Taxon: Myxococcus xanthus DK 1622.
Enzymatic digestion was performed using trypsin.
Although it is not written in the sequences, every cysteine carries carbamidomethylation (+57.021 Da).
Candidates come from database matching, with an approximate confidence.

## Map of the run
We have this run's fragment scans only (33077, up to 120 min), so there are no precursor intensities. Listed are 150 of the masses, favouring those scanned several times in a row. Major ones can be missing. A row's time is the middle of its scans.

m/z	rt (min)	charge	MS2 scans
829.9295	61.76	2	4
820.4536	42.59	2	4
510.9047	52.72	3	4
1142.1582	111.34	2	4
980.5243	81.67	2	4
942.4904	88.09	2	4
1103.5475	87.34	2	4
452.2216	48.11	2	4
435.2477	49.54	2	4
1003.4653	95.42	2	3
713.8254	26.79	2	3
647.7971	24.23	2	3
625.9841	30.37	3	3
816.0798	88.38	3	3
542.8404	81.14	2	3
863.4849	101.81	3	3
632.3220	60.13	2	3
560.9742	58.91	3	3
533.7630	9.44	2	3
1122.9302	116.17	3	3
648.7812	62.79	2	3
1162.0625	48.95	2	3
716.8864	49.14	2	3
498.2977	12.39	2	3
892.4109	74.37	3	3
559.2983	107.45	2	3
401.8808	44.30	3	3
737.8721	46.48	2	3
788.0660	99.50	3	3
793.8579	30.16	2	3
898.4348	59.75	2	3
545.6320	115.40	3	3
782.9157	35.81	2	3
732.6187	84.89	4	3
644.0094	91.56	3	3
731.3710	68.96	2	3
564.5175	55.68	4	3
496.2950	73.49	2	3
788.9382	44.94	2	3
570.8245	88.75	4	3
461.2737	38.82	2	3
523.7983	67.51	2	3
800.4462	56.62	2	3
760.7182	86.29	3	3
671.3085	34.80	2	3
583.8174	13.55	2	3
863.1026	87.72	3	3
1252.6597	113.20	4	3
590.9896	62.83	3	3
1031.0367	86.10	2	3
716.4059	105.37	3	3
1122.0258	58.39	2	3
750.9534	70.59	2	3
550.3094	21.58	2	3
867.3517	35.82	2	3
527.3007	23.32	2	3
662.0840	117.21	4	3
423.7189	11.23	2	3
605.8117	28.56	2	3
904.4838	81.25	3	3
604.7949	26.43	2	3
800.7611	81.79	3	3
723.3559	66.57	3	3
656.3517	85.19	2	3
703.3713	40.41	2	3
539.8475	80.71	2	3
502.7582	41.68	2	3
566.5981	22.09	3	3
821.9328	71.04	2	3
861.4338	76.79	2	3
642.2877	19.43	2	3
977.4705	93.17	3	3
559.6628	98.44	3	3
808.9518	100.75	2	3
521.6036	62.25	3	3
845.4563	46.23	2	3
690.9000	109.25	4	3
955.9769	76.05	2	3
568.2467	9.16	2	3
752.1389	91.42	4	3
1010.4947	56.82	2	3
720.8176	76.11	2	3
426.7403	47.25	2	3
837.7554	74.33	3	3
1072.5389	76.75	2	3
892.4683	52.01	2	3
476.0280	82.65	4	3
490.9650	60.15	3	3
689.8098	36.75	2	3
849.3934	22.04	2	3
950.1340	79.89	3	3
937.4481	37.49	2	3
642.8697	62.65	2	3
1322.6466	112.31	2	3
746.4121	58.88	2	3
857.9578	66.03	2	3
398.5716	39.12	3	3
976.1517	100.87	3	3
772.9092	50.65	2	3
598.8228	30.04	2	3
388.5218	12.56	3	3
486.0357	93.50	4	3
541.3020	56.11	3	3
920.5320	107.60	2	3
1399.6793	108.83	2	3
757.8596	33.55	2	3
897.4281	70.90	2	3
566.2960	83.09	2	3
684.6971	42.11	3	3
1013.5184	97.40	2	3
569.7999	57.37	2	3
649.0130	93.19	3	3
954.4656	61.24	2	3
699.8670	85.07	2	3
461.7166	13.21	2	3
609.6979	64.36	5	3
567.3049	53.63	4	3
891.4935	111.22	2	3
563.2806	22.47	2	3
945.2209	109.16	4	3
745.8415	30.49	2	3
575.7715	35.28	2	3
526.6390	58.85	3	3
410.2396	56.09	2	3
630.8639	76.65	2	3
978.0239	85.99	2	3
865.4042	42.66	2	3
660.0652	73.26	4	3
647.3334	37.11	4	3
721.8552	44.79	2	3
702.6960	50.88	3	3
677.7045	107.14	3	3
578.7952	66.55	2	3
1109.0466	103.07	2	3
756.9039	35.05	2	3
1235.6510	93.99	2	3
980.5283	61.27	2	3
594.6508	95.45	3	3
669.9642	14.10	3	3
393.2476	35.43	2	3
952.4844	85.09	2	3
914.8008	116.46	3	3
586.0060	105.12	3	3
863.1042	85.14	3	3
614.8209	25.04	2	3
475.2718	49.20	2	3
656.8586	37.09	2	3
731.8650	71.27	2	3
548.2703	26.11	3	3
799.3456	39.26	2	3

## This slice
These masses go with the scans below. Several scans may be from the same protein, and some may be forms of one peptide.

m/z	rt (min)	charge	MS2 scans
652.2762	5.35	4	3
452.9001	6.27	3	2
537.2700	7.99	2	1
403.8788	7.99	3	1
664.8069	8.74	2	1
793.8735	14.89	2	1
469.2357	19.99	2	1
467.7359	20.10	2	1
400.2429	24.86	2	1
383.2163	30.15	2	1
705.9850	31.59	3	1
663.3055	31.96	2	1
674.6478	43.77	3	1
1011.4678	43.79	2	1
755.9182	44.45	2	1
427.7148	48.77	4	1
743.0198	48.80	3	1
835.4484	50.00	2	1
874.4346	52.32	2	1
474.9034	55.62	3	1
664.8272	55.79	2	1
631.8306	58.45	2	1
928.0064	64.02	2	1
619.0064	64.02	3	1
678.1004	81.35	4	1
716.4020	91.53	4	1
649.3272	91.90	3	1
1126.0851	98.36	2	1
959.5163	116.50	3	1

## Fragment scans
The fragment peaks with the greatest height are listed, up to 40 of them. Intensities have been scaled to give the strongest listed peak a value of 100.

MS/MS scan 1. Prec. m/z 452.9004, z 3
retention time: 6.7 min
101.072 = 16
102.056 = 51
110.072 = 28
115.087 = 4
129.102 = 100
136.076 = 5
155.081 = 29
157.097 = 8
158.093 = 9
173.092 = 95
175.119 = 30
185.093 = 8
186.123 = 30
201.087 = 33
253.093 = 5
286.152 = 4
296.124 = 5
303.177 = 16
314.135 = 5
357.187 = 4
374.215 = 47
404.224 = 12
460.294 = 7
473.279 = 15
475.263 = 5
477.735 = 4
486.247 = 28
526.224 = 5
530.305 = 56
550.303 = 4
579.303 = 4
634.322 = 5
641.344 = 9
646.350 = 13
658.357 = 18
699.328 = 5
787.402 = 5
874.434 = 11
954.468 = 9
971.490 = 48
Fragment matches:
101.072  imm Q
102.056  imm E
129.102  int. GV-CO
157.097  int. GV
158.093  y1-NH3+
173.092  a2+
175.119  y1+
185.093  b4-NH3++
186.123  int. GK
201.087  b2+
286.152  y2-NH3+
296.124  int. PSE-H2O
303.177  y2+
314.135  int. PSE
357.187  y3-NH3+
374.215  y3+
473.279  y4+
477.735  y9-NH3++
486.247  y9++
530.305  y5+
550.303  y10++
634.322  y12-H2O++
641.344  y6-NH3+
658.357  y6+
699.328  b7+
787.402  y7+
874.434  y8+
954.468  y9-NH3+
971.490  y9+
Interpretation: AEGKPSEQGVAQR
P(correct): 99%

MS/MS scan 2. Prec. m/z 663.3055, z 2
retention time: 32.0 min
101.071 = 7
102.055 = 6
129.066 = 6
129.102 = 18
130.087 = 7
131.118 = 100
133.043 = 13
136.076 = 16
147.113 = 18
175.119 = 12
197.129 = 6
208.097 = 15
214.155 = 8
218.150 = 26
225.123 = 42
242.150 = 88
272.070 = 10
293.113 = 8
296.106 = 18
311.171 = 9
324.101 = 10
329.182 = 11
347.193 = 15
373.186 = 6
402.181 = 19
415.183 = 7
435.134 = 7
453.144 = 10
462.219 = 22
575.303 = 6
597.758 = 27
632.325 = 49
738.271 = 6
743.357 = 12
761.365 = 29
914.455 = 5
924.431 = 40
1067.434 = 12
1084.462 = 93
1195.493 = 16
Fragment matches:
101.071  imm Q
102.055  imm E
129.102  y1-H2O+
130.087  y1-NH3+
133.043  imm C(cam)
136.076  imm Y
147.113  y1+
214.155  a2+
218.150  y2+
225.123  b2-NH3+
242.150  b2+
293.113  int. YE
296.106  int. CY-CO
324.101  int. CY
329.182  y3-H2O+
347.193  y3+
402.181  b3+
415.183  int. EGLD
435.134  int. CYE-H2O
453.144  int. CYE
462.219  y4+
575.303  y5+
597.758  y10-H2O++
632.325  y6+
743.357  y7-H2O+
761.365  y7+
924.431  y8+
1067.434  y9-NH3+
1084.462  y9+
1195.493  y10-NH3+
Interpretation: LQCYEGLDEAK
P(correct): 99%

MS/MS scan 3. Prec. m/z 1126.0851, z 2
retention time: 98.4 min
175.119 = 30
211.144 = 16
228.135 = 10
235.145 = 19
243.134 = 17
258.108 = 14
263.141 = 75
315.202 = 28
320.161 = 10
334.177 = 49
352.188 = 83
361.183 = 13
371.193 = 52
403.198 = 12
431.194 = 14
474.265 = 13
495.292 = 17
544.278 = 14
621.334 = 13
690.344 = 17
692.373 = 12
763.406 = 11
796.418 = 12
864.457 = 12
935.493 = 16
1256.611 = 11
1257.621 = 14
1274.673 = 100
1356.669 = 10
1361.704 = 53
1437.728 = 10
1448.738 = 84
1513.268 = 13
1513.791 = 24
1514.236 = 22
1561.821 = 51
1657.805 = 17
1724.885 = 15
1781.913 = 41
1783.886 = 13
Fragment matches:
175.119  y1+
228.135  int. QV
243.134  b2+
258.108  int. EQ
320.161  int. VGY
334.177  int. GYL
361.183  y3+
371.193  b3+
474.265  y4+
621.334  y5+
690.344  b6+
692.373  y6+
763.406  y7+
864.457  y8+
935.493  y9+
1274.673  y12+
1361.704  y13+
1448.738  y14+
1561.821  y15+
1724.885  y16+
1781.913  y17+
Interpretation: LEQVGYLSSPEIATAAFLADR
P(correct): 99%

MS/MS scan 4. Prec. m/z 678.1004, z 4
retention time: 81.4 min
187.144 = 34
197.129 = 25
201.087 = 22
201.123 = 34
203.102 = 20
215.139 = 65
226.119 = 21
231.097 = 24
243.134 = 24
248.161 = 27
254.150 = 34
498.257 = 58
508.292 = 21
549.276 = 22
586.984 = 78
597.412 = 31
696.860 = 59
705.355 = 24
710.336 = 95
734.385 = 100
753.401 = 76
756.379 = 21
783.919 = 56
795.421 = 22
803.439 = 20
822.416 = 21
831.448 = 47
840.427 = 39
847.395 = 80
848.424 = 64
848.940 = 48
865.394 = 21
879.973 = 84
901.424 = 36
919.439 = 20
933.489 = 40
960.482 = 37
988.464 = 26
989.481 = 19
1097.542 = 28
Fragment matches:
187.144  a2+
197.129  b2-H2O+
201.087  int. EA
201.123  int. SI
203.102  int. TT
215.139  b2+
231.097  int. TE
243.134  int. LE
498.257  y3+
549.276  y8++
710.336  y5+
734.385  y12++
783.919  y13++
847.395  y6+
901.424  b9+
933.489  y16++
960.482  y7+
1097.542  y8+
Interpretation: ITTEAEAQGLEVLGSIHLHPDWHR
P(correct): 90%

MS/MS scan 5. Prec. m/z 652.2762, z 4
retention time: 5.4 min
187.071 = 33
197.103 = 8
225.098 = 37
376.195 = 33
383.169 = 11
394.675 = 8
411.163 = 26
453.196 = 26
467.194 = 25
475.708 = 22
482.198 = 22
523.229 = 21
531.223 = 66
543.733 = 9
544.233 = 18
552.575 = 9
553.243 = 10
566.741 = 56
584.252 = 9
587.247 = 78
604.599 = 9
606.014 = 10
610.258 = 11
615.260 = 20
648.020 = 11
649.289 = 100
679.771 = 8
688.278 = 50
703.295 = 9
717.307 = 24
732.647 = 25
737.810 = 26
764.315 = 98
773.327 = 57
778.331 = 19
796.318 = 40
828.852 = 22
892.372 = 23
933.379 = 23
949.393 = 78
Fragment matches:
187.071  b2+
197.103  int. SH-CO
225.098  int. SH
376.195  y4+
383.169  a4+
411.163  b4+
467.194  b9++
482.198  b5+
531.223  b10++
543.733  y11++
566.741  b11++
587.247  y12++
610.258  b6+
648.020  precursor-NH3++++
649.289  y7+
688.278  y14++
717.307  b14++
732.647  y22+++
737.810  y15++
764.315  y8+
773.327  y16++
778.331  y23+++
796.318  b8+
828.852  y17-NH3++
892.372  y9+
933.379  b9+
949.393  y10+
Interpretation: DASHAQGEHQAVSDSHGQDGSESGGR
P(correct): 99%

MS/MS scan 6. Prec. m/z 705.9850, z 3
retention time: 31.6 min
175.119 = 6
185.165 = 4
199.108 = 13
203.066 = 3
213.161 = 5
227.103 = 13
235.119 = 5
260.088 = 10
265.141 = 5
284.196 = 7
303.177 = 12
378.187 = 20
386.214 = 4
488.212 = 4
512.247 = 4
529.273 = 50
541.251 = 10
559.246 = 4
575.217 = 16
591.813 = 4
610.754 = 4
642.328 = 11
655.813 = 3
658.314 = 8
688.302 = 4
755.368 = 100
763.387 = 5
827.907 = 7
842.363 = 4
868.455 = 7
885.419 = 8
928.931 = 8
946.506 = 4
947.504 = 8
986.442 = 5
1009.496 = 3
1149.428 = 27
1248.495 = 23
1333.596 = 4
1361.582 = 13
Fragment matches:
175.119  y1+
185.165  int. VL-CO
199.108  int. PE-CO
203.066  int. DS
213.161  int. VL
227.103  int. PE
260.088  b3+
265.141  y4++
303.177  y2+
378.187  y6++
488.212  int. SRED
512.247  y4-NH3+
529.273  y4+
575.217  b11++
658.314  y5+
755.368  y6+
763.387  y13++
827.907  y14++
868.455  y7+
885.419  y15++
928.931  y16++
986.442  y17++
1149.428  b11+
1248.495  b12+
1361.582  b13+
Interpretation: SGDSDEASREDVLPEPEQR
P(correct): 99%

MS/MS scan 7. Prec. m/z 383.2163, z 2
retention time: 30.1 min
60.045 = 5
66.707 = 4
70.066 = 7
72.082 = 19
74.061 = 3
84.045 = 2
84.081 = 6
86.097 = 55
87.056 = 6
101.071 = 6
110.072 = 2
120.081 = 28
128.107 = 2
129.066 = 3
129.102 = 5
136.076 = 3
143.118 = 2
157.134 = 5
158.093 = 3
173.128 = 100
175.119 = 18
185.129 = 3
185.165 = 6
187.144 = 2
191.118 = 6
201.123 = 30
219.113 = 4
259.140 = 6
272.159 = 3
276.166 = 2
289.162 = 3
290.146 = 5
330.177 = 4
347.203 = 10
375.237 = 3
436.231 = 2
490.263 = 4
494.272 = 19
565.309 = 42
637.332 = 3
Fragment matches:
60.045  a1+
74.061  imm T
86.097  imm L/I
120.081  imm F
157.134  int. LA-CO
158.093  y1-NH3+
173.128  a2+
175.119  y1+
185.129  int. LA
191.118  int. AF-CO
201.123  b2+
219.113  int. AF
259.140  y2-NH3+
272.159  b3+
276.166  y2+
330.177  y3-NH3+
347.203  y3+
490.263  b5+
494.272  y4+
565.309  y5+
Interpretation: SLAFATR
P(correct): 99%

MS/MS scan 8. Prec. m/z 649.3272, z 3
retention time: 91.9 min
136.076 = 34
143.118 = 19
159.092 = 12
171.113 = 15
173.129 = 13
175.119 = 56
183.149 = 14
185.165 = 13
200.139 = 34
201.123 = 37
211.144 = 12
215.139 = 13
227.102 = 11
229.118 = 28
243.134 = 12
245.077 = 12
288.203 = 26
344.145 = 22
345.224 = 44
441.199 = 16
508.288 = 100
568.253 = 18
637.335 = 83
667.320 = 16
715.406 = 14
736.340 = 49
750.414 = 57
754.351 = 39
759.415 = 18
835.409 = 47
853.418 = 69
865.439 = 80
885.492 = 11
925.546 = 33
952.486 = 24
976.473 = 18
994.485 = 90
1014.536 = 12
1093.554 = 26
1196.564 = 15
Fragment matches:
136.076  imm Y
143.118  int. GI-CO
171.113  int. GI
175.119  y1+
201.123  int. VE-CO
215.139  int. LE-CO
229.118  int. VE
243.134  int. LE
245.077  int. ED
288.203  y2+
344.145  int. VED
345.224  y3+
508.288  y4+
568.253  int. PHDAF
637.335  y5+
667.320  b6+
736.340  b7-H2O+
750.414  y6+
754.351  b7+
835.409  b8-H2O+
853.418  b8+
865.439  y7+
952.486  b9+
976.473  y8-H2O+
994.485  y8+
1093.554  y9+
1196.564  b11+
Interpretation: VPHDAFSVVEDLEYGIR
P(correct): 99%

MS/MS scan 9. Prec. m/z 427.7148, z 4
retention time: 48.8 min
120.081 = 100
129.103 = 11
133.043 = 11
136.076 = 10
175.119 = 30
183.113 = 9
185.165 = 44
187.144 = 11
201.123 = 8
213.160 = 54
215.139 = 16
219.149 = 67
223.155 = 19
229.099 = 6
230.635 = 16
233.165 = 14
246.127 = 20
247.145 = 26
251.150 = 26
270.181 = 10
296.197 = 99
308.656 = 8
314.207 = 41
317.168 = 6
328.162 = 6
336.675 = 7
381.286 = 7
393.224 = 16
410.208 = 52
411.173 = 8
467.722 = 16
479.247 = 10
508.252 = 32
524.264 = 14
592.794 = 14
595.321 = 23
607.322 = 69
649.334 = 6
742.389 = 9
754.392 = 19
Fragment matches:
120.081  imm F
133.043  a1+
175.119  y1+
230.635  y3++
246.127  a2+
328.162  y5-NH3++
336.675  y5++
410.208  y6++
467.722  y7++
524.264  b4+
592.794  y9++
649.334  y10++
Interpretation: CLHLHIDFPDRER
P(correct): 99%

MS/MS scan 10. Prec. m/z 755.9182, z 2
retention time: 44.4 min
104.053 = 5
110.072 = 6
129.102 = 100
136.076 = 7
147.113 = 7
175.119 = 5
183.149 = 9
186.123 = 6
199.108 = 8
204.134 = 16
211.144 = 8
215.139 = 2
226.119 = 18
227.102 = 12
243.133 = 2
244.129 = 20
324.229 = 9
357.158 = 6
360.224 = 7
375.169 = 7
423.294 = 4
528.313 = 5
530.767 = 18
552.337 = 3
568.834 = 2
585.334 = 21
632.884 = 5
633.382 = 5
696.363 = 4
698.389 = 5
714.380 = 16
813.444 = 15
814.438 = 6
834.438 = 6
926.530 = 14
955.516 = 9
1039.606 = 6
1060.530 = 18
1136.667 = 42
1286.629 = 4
Fragment matches:
104.053  imm M
129.102  y1-H2O+
147.113  y1+
186.123  y2-H2O+
204.134  y2+
226.119  int. GPA
324.229  int. PIL
357.158  b3-H2O+
360.224  y4+
375.169  b3+
423.294  int. PILV
528.313  y6+
552.337  int. PILVE
568.834  y12++
585.334  y7+
632.884  y13++
633.382  y13++ isotope
696.363  y8-H2O+
698.389  b6+
714.380  y8+
813.444  y9+
926.530  y10+
1039.606  y11+
1136.667  y12+
Interpretation: MDKPILVEGPAGVGK
P(correct): 99%

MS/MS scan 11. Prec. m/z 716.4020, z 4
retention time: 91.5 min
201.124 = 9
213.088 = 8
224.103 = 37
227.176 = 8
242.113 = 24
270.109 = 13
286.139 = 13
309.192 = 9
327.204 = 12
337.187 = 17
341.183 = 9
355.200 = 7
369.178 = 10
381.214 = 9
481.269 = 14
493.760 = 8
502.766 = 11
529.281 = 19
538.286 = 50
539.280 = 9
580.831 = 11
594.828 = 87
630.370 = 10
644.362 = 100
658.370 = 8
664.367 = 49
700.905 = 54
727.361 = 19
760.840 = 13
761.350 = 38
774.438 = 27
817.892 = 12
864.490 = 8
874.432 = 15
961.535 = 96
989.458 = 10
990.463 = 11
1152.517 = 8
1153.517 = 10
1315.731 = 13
Fragment matches:
201.124  int. SL
224.103  int. PGS-H2O
242.113  int. PGS
355.200  int. PGSL
481.269  y9++
493.760  b10-H2O++
502.766  b10++
529.281  b11-H2O++
538.286  b11++
539.280  int. PGSLPS
594.828  b12++
644.362  b13++
658.370  y13++
664.367  y6+
700.905  b14++
774.438  b15++
864.490  y8+
961.535  y9+
1315.731  y13+
Interpretation: ARAPLHAEGTALVLFPGSLPSIPAYSVK
P(correct): 90%
Probable second peptide in the scan: EGVLLLPGDVYDFPGNHFR, 3+, precursor 715.70. Ions: b3+ 286.139, y6+ 727.361, y7+ 874.432, y8+ 989.458, y9+ 1152.517

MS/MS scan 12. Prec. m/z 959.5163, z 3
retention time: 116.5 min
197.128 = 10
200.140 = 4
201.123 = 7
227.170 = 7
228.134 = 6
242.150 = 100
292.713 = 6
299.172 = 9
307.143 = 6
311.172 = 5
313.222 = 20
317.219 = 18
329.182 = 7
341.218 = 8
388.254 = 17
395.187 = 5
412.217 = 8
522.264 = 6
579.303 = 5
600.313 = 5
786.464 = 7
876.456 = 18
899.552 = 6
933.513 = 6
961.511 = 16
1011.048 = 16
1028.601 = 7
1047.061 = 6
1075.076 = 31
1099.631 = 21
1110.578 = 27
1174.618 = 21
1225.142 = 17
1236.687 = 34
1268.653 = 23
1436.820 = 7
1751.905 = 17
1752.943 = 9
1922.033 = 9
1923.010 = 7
Fragment matches:
201.123  int. SI
228.134  int. GAV
242.150  b3+
299.172  int. AGAV
313.222  a4+
317.219  y3+
341.218  b4+
388.254  y4+
786.464  y8+
876.456  y17++
899.552  y9+
961.511  y19++
1011.048  y20++
1028.601  y10+
1075.076  y22++
1099.631  y11+
1110.578  y23++
1174.618  y25++
1225.142  y26++
1236.687  y12+
1268.653  y27++
1436.820  y14+
1751.905  y17+
1922.033  y19+
Interpretation: GLAVSTGAAGAVGLGEESIHAELGEVLAGLK
P(correct): 99%

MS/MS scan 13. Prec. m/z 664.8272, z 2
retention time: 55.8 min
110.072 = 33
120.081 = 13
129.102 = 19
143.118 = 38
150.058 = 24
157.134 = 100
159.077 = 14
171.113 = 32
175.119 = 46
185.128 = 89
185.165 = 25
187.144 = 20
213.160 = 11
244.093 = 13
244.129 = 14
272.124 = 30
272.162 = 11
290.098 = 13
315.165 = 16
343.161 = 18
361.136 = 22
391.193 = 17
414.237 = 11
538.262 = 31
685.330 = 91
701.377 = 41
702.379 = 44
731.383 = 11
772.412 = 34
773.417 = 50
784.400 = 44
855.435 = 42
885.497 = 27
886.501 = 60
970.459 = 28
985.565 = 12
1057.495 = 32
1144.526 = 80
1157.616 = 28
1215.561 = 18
Fragment matches:
120.081  imm F
143.118  int. AV-CO
157.134  a2+
159.077  int. AS
171.113  int. AV
175.119  y1+
185.128  b2+
272.162  b3+
290.098  int. SSD
361.136  int. ASSD
391.193  y3+
538.262  y4+
685.330  y5+
784.400  y6+
855.435  y7+
970.459  y8+
1057.495  y9+
1144.526  y10+
1215.561  y11+
Interpretation: LASSDAVFFSER
P(correct): 99%

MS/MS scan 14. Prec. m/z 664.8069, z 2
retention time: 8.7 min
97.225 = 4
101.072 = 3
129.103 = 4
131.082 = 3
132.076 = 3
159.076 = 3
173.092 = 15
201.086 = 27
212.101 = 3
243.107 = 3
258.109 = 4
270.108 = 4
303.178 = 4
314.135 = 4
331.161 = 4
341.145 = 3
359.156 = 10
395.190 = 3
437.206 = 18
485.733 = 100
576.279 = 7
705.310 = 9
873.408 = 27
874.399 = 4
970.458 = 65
Fragment matches:
101.072  imm Q
131.082  int. GT-CO
159.076  int. GT
173.092  a2+
201.086  b2+
258.109  b3+
303.178  y2+
331.161  a4+
341.145  b4-H2O+
359.156  b4+
395.190  int. PPAE
437.206  y8++
485.733  y9++
576.279  y5+
705.310  y6+
873.408  y8+
970.458  y9+
Interpretation: AEGTPPAEGSEQR
P(correct): 99%

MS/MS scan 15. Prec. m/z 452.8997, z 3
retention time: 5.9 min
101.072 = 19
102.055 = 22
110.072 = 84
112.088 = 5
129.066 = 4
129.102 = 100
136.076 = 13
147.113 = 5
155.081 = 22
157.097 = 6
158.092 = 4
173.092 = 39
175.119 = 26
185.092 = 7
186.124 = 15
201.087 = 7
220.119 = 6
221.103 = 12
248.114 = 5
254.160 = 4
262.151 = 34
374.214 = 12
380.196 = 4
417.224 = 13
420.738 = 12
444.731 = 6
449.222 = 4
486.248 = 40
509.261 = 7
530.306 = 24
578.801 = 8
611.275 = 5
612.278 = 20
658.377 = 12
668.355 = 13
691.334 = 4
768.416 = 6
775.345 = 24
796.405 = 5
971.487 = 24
Same precursor as scan 1. Shared peaks include that scan's b2+, y1+, y3+, y5+, y9+ and y9++.
Fragment matches:
101.072  imm Q
102.055  imm E
112.088  imm R-NH3
158.092  y1-NH3+
173.092  a2+
175.119  y1+
185.092  b4-NH3++
201.087  b2+
374.214  y3+
486.248  y9++
530.306  y5+
578.801  y11++
971.487  y9+
Interpretation: AEGKPSEQGVAQR
P(correct): 90%

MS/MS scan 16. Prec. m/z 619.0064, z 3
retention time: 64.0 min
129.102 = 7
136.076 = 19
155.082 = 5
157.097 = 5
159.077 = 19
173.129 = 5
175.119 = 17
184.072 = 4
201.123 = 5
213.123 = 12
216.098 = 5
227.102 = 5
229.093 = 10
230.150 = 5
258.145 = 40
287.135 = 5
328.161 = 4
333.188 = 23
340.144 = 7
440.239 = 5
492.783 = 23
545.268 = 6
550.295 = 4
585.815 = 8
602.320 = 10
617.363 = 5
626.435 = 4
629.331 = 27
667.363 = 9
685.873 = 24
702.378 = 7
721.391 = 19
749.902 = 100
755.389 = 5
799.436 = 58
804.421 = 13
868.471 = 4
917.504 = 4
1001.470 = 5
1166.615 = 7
Fragment matches:
129.102  int. GV-CO
157.097  int. GV
159.077  b2+
173.129  int. LS-CO
175.119  y1+
201.123  int. LS
216.098  y4-NH3++
230.150  a3+
258.145  b3+
333.188  y3+
492.783  y9++
545.268  y5+
550.295  y10++
585.815  y11++
629.331  y12++
685.873  y13++
721.391  y14++
749.902  y15++
799.436  y16++
868.471  y8-NH3+
Interpretation: TGVVGALSADVLARPDASR
P(correct): 99%

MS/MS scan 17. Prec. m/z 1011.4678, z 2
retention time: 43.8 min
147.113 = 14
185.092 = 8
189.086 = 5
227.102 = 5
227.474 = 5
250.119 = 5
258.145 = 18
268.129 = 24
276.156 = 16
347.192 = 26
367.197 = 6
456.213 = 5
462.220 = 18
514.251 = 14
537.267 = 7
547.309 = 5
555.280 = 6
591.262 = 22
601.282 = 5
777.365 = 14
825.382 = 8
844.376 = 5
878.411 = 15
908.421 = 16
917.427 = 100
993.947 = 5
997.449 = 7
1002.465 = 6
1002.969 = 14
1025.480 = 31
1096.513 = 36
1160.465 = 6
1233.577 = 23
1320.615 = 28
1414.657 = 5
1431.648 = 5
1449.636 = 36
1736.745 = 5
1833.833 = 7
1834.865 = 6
Fragment matches:
147.113  y1+
185.092  int. PS
189.086  b2+
258.145  a3+
268.129  b3-H2O+
276.156  y2+
347.192  y3+
456.213  b5-H2O+
462.220  y4+
514.251  int. PSTVE
555.280  b6-H2O+
591.262  y5+
601.282  int. PSTVES
777.365  y7+
825.382  y15++
878.411  y8+
908.421  b9-H2O+
917.427  y17++
997.449  b10+
1002.465  precursor-H2O++
1002.969  precursor-NH3++
1025.480  y9+
1096.513  y10+
1233.577  y11+
1320.615  y12+
1449.636  y13+
1833.833  y17+
Interpretation: STPSTVESHAFTSVEDAEK
P(correct): 99%

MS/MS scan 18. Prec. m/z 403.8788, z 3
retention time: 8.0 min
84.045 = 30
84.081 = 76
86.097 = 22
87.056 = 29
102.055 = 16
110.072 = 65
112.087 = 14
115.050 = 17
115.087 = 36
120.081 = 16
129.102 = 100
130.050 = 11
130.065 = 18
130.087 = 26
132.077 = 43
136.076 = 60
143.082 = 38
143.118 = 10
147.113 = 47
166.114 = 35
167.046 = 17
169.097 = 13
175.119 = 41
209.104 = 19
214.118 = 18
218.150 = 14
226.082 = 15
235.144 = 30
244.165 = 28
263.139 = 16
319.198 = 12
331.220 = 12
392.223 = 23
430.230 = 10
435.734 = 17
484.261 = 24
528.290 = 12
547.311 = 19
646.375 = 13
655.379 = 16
Fragment matches:
84.045  imm E-H2O
84.081  imm K-NH3
87.056  a1+
102.055  imm E
110.072  imm H
129.102  y1-H2O+
130.087  y1-NH3+
147.113  y1+
218.150  y2+
226.082  b2-NH3+
319.198  y3+
392.223  y7++
430.230  y4-H2O+
435.734  y8++
484.261  y9++
547.311  y5+
646.375  y6+
Interpretation: NQPSHVVETAK
P(correct): 99%

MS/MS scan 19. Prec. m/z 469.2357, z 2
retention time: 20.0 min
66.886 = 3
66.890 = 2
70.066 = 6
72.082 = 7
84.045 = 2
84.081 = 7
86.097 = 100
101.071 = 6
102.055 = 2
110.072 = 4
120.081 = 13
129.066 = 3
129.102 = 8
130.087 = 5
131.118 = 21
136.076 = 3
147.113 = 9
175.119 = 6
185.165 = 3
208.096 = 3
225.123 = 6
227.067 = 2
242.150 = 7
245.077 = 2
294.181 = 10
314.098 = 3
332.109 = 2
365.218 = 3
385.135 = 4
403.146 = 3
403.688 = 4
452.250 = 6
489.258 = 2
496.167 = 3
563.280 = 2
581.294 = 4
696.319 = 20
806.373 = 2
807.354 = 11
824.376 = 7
Fragment matches:
84.045  imm E-H2O
84.081  imm K-NH3
86.097  imm L/I
101.071  imm Q
102.055  imm E
120.081  imm F
129.102  y1-H2O+
130.087  y1-NH3+
147.113  y1+
225.123  b2-NH3+
227.067  int. DE-H2O
242.150  b2+
245.077  int. DE
294.181  y2+
314.098  int. DES-H2O
332.109  int. DES
365.218  y3+
403.146  int. DESA
403.688  y7-H2O++
452.250  y4+
563.280  y5-H2O+
581.294  y5+
696.319  y6+
806.373  y7-H2O+
807.354  y7-NH3+
824.376  y7+
Interpretation: LQDESAFK
P(correct): 99%

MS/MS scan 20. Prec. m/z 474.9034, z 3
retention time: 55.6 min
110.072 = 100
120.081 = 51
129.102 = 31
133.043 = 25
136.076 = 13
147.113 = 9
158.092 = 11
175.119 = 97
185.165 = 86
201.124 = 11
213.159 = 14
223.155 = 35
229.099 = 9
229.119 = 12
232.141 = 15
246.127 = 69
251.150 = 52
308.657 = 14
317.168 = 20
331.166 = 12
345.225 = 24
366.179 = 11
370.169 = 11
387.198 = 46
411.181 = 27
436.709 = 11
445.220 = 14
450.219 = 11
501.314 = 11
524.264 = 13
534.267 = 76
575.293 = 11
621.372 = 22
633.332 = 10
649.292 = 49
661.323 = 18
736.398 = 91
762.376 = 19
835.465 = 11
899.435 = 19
Against scan 9, this peptide measures about 285.14 Da lighter. Recurring here: scan 9's b4+ and y1+. Shifted by that mass, divided by the ion's charge: scan 9's y9++ to 450.219 (y7++ here).
Fragment matches:
110.072  imm H
120.081  imm F
133.043  a1+
158.092  y1-NH3+
175.119  y1+
201.124  int. ID-CO
223.155  int. LH-CO
229.119  int. ID
246.127  a2+
251.150  int. LH
331.166  b5++
366.179  int. HID
370.169  y3-NH3+
387.198  y3+
411.181  b3+
445.220  b7++
450.219  y7++
524.264  b4+
534.267  y4+
575.293  y9++
633.332  a5+
649.292  y5+
661.323  b5+
762.376  y6+
899.435  y7+
Interpretation: CLHLHIDFPDR
P(correct): 99%

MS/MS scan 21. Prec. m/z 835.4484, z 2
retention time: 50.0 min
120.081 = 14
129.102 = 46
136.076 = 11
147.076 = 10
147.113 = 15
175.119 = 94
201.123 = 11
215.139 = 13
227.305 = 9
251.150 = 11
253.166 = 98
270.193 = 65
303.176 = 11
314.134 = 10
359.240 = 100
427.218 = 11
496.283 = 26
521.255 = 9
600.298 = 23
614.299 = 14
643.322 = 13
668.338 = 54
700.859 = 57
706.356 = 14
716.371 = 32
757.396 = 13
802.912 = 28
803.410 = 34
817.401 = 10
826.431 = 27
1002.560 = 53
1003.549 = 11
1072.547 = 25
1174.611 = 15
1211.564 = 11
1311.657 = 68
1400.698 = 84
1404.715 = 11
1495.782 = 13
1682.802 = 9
Fragment matches:
175.119  y1+
253.166  b2-NH3+
270.193  b2+
359.240  y3+
496.283  b4+
643.322  y13-H2O++
668.338  b6+
700.859  y14++
826.431  precursor-H2O++
1002.560  y10+
1174.611  y12+
1311.657  b13+
1400.698  y14+
1495.782  b15+
Interpretation: LRPEGDVSGLATDIAR
P(correct): 90%

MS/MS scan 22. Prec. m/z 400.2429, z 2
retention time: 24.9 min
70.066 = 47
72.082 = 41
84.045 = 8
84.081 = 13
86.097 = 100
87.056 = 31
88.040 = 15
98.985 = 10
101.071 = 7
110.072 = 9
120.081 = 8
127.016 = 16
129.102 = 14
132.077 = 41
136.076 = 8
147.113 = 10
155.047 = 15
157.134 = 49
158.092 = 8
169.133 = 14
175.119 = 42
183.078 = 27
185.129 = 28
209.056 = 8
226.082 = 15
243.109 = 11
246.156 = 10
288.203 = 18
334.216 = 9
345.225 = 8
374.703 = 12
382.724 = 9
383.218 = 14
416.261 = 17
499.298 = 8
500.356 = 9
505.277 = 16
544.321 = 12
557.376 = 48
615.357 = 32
Fragment matches:
84.045  imm Q-NH3
86.097  imm L/I
101.071  imm Q
157.134  a2+
158.092  y1-NH3+
175.119  y1+
185.129  b2+
345.225  y3+
416.261  y4+
544.321  y5+
615.357  y6+
Interpretation: ALAQALGR
P(correct): 55%
Competing matches: AIAQQLR, 35%
Another sequence also explains some of the peaks.

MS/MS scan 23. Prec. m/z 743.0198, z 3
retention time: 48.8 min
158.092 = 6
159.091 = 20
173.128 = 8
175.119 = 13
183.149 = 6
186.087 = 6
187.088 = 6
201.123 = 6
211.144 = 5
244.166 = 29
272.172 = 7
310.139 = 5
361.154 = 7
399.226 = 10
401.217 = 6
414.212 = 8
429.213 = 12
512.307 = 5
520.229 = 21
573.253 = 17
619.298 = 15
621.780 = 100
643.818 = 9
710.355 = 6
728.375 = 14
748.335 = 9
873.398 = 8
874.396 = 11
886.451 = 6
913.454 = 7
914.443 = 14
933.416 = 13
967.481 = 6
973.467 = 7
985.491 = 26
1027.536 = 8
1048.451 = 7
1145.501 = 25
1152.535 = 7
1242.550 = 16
Fragment matches:
158.092  y1-NH3+
159.091  imm W
175.119  y1+
186.087  int. GQ
310.139  int. PPD
414.212  b3+
520.229  y5+
573.253  y11++
619.298  y6+
621.780  y12++
710.355  b7-H2O+
728.375  b7+
748.335  y7+
874.396  b17-NH3++
886.451  a8+
914.443  b8+
933.416  y9+
967.481  b9-H2O+
985.491  b9+
1048.451  y10+
1145.501  y11+
1242.550  y12+
Interpretation: LYHSVGAWAPPDGQEVGAGCR
P(correct): 99%

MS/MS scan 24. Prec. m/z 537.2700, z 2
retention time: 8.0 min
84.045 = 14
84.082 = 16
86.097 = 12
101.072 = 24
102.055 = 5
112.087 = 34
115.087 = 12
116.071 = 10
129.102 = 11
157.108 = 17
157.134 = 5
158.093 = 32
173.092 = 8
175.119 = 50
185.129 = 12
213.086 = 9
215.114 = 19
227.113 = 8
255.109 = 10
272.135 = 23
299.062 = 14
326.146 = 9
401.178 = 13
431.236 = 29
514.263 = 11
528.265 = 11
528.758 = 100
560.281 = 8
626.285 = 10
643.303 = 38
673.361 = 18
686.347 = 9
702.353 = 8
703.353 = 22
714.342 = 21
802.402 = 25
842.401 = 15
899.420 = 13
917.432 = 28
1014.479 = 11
Fragment matches:
84.045  imm E-H2O
86.097  imm L/I
101.072  imm Q
102.055  imm E
112.087  imm R-NH3
157.108  y1-H2O+
158.093  y1-NH3+
175.119  y1+
215.114  y2-NH3+
255.109  b2-NH3+
272.135  b2+
401.178  b3+
431.236  y4+
514.263  b4+
528.265  precursor-H2O++
528.758  precursor-NH3++
560.281  y5+
643.303  b5+
673.361  y6+
686.347  a6+
714.342  b6+
802.402  y7+
842.401  b7+
899.420  b8+
917.432  y8+
Interpretation: RDELEAQGR
P(correct): 99%

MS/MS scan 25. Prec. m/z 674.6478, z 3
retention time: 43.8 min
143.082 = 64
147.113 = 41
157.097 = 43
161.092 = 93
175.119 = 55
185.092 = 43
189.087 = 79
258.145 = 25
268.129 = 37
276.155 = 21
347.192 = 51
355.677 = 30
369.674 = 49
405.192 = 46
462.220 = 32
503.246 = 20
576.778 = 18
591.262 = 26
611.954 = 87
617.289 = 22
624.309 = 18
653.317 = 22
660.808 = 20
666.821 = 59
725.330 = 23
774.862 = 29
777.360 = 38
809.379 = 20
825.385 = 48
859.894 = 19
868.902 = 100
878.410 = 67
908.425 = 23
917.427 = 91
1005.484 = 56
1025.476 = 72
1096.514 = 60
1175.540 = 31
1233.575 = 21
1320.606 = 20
Same neutral mass as scan 17, in a different charge state and at about the same time. Recurring here: scan 17's y7+, y8+, y9+, y10+, y11+, y12+, y15++ and y17++.
Fragment matches:
147.113  y1+
157.097  int. PS-CO
161.092  a2+
185.092  int. PS
189.087  b2+
258.145  a3+
268.129  b3-H2O+
276.155  y2+
347.192  y3+
462.220  y4+
591.262  y5+
611.954  y17+++
617.289  y11++
660.808  y12++
725.330  y13++
774.862  y14++
777.360  y7+
825.385  y15++
859.894  y16-H2O++
868.902  y16++
878.410  y8+
917.427  y17++
1025.476  y9+
1096.514  y10+
1233.575  y11+
1320.606  y12+
Interpretation: STPSTVESHAFTSVEDAEK
P(correct): 99%

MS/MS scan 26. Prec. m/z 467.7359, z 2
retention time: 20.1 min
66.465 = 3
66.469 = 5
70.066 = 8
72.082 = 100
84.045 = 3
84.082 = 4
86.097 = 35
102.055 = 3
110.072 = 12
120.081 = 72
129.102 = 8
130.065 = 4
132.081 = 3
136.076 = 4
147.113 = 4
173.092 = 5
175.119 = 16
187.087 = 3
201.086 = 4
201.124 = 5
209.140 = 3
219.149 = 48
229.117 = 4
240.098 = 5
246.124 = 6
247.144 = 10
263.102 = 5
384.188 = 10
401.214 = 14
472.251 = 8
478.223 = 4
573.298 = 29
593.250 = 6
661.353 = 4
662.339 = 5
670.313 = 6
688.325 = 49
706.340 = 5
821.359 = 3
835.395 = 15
Fragment matches:
70.066  imm P
72.082  imm V
84.045  imm E-H2O
102.055  imm E
120.081  imm F
173.092  int. TA
175.119  y1+
219.149  a2+
247.144  b2+
263.102  int. FD
384.188  y3-NH3+
401.214  y3+
472.251  y4+
573.298  y5+
670.313  y6-H2O+
688.325  y6+
835.395  y7+
Interpretation: VFDTAPER
P(correct): 99%

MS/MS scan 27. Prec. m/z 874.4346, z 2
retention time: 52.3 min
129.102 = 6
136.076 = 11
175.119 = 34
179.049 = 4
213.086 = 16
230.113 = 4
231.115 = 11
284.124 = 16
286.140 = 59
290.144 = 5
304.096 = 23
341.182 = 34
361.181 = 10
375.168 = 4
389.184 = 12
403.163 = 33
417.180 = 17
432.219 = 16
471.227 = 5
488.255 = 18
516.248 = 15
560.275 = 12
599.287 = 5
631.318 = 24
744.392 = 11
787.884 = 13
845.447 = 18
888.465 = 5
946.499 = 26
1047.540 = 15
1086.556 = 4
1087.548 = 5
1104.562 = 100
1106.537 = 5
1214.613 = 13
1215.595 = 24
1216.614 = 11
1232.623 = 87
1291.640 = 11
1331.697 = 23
Fragment matches:
175.119  y1+
231.115  int. MV
286.140  b3+
290.144  y2+
304.096  int. GDM
361.181  y3+
389.184  a4+
403.163  int. GDMV
417.180  b4+
432.219  y4+
488.255  a5+
516.248  b5+
560.275  y5+
631.318  y6+
744.392  y7+
845.447  y8+
946.499  y9+
1047.540  y10+
1086.556  y11-H2O+
1087.548  y11-NH3+
1104.562  y11+
1214.613  y12-H2O+
1215.595  y12-NH3+
1232.623  y12+
1331.697  y13+
Interpretation: IGDMVQGTTTLAQAADR
P(correct): 99%

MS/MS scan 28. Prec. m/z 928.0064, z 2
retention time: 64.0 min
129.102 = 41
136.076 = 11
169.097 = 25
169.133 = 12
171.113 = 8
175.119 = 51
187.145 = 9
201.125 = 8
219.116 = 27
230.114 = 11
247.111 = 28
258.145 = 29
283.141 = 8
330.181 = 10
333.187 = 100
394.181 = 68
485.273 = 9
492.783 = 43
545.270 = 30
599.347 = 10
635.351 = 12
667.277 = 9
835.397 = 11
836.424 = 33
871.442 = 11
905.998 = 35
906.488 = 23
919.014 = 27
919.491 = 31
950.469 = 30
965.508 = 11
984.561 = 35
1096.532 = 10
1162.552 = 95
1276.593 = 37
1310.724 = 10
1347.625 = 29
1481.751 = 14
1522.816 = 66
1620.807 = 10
Same neutral mass as scan 16, in a different charge state and at about the same time. Recurring here: scan 16's b3+, y1+, y3+, y5+ and y9++.
Fragment matches:
175.119  y1+
201.125  int. LS
258.145  b3+
333.187  y3+
485.273  b6+
492.783  y9++
545.270  y5+
871.442  b10+
919.014  precursor-H2O++
919.491  precursor-NH3++
984.561  y9+
1310.724  b14+
1481.751  y15-NH3+
1522.816  b16+
Interpretation: TGVVGALSADVLARPDASR
P(correct): 90%

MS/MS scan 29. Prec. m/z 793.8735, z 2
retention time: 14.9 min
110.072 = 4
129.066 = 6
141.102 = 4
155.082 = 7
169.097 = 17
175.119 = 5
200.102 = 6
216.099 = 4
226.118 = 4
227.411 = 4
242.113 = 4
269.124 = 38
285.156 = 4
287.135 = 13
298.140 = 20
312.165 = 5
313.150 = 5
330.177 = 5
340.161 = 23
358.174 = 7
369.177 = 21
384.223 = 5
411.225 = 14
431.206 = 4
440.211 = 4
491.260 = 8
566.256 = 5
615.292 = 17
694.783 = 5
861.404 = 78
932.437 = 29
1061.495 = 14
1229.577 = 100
Fragment matches:
129.066  b2+
141.102  int. AP-CO
155.082  int. PG
169.097  int. AP
175.119  y1+
200.102  b3+
226.118  int. APG
269.124  b4-H2O+
287.135  b4+
298.140  int. PAE
330.177  a5+
340.161  b5-H2O+
358.174  b5+
369.177  int. APAE
431.206  y8++
491.260  y4+
615.292  y12++
861.404  y8+
932.437  y9+
1061.495  y10+
1229.577  y12+
Interpretation: GAASAPAEAPGTDSTQR
P(correct): 99%

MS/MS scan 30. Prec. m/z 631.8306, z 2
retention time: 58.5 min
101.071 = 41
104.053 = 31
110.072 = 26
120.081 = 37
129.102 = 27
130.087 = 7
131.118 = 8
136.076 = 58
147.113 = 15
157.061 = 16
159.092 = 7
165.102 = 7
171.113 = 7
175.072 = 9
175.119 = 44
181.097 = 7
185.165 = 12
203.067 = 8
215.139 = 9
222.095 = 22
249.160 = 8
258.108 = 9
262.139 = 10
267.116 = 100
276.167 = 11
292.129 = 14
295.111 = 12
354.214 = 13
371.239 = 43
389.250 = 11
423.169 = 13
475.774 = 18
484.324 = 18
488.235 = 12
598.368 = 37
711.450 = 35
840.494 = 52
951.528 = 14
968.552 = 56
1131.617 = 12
Fragment matches:
101.071  imm Q
104.053  imm M
136.076  imm Y
175.119  y1+
258.108  int. QE
267.116  a2+
292.129  int. YQ
295.111  b2+
354.214  y3-NH3+
371.239  y3+
423.169  b3+
475.774  y8-H2O++
484.324  y4+
598.368  y5+
711.450  y6+
840.494  y7+
951.528  y8-NH3+
968.552  y8+
1131.617  y9+
Interpretation: MYQELNLPVR
P(correct): 99%

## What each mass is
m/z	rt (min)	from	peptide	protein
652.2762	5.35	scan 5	DASHAQGEHQAVSDSHGQDGSESGGR	padC
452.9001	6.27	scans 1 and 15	AEGKPSEQGVAQR	padC
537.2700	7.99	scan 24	RDELEAQGR	padC
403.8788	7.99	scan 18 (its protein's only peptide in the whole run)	NQPSHVVETAK	Hydrolase, TatD family (Q1D8K0) (rests on one peptide)
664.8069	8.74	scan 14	AEGTPPAEGSEQR	padC
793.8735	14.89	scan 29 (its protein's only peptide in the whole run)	GAASAPAEAPGTDSTQR	Metallo-beta-lactamase family protein (Q1D0G5) (rests on one peptide)
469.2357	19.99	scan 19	LQDESAFK	padC
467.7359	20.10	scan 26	VFDTAPER	Ornithine cyclodeaminase/mu-crystallin family protein (Q1CWQ2)
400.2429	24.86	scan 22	ALAQALGR (uncertain)	ATPase, AAA family (Q1D825), if the peptide is right
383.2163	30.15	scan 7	SLAFATR	Ornithine cyclodeaminase/mu-crystallin family protein (Q1CWQ2)
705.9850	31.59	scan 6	SGDSDEASREDVLPEPEQR	padC
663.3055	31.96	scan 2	LQCYEGLDEAK	ATPase, AAA family (Q1D825)
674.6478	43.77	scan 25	STPSTVESHAFTSVEDAEK	ATPase, AAA family (Q1D825)
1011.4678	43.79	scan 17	STPSTVESHAFTSVEDAEK	ATPase, AAA family (Q1D825)
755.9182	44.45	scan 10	MDKPILVEGPAGVGK	ATPase, AAA family (Q1D825)
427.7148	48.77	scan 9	CLHLHIDFPDRER	ATPase, AAA family (Q1D825)
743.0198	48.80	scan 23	LYHSVGAWAPPDGQEVGAGCR	JAB domain-containing protein (Q1DAC2)
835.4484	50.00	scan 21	LRPEGDVSGLATDIAR	padC
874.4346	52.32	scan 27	IGDMVQGTTTLAQAADR	ATPase, AAA family (Q1D825)
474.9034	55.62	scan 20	CLHLHIDFPDR	ATPase, AAA family (Q1D825)
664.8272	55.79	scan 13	LASSDAVFFSER	ATPase, AAA family (Q1D825)
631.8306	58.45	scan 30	MYQELNLPVR	Ornithine cyclodeaminase/mu-crystallin family protein (Q1CWQ2)
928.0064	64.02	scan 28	TGVVGALSADVLARPDASR	Ornithine cyclodeaminase/mu-crystallin family protein (Q1CWQ2)
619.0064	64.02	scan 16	TGVVGALSADVLARPDASR	Ornithine cyclodeaminase/mu-crystallin family protein (Q1CWQ2)
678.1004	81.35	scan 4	ITTEAEAQGLEVLGSIHLHPDWHR	JAB domain-containing protein (Q1DAC2)
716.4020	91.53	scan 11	ARAPLHAEGTALVLFPGSLPSIPAYSVK	Ornithine cyclodeaminase/mu-crystallin family protein (Q1CWQ2)
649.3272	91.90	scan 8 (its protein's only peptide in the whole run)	VPHDAFSVVEDLEYGIR	Glycosyl transferase, group 2 family protein (Q1CVP5) (rests on one peptide)
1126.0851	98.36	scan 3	LEQVGYLSSPEIATAAFLADR	ATPase, AAA family (Q1D825)
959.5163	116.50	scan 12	GLAVSTGAAGAVGLGEESIHAELGEVLAGLK	Ornithine cyclodeaminase/mu-crystallin family protein (Q1CWQ2)

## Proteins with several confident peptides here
- Scans 1, 5, 6, 14, 15, 19, 21 and 24: 7 peptides of ParBC domain-containing protein (padC, Q1D3H3). These scans cover residues 79-91, 105-117, 202-227, 269-287, 302-325 and 398-406 of its 489 residues.
- Scans 2, 3, 9, 10, 13, 17, 20, 25 and 27: 8 peptides of ATPase, AAA family (MXAN_2989, Q1D825). These scans cover residues 2-20, 22-57, 75-85, 106-134 and 212-224 of its 312 residues. Scan 22 may belong here too.
- Scans 4 and 23: 2 peptides of JAB domain-containing protein (MXAN_2178, Q1DAC2). These scans cover residues 99-122 and 165-185 of its 196 residues.
- Scans 7, 11, 12, 16, 26, 28 and 30: 6 peptides of Ornithine cyclodeaminase/mu-crystallin family protein (MXAN_7058, Q1CWQ2). These scans cover residues 42-69, 109-127, 155-179 and 245-275 of its 320 residues.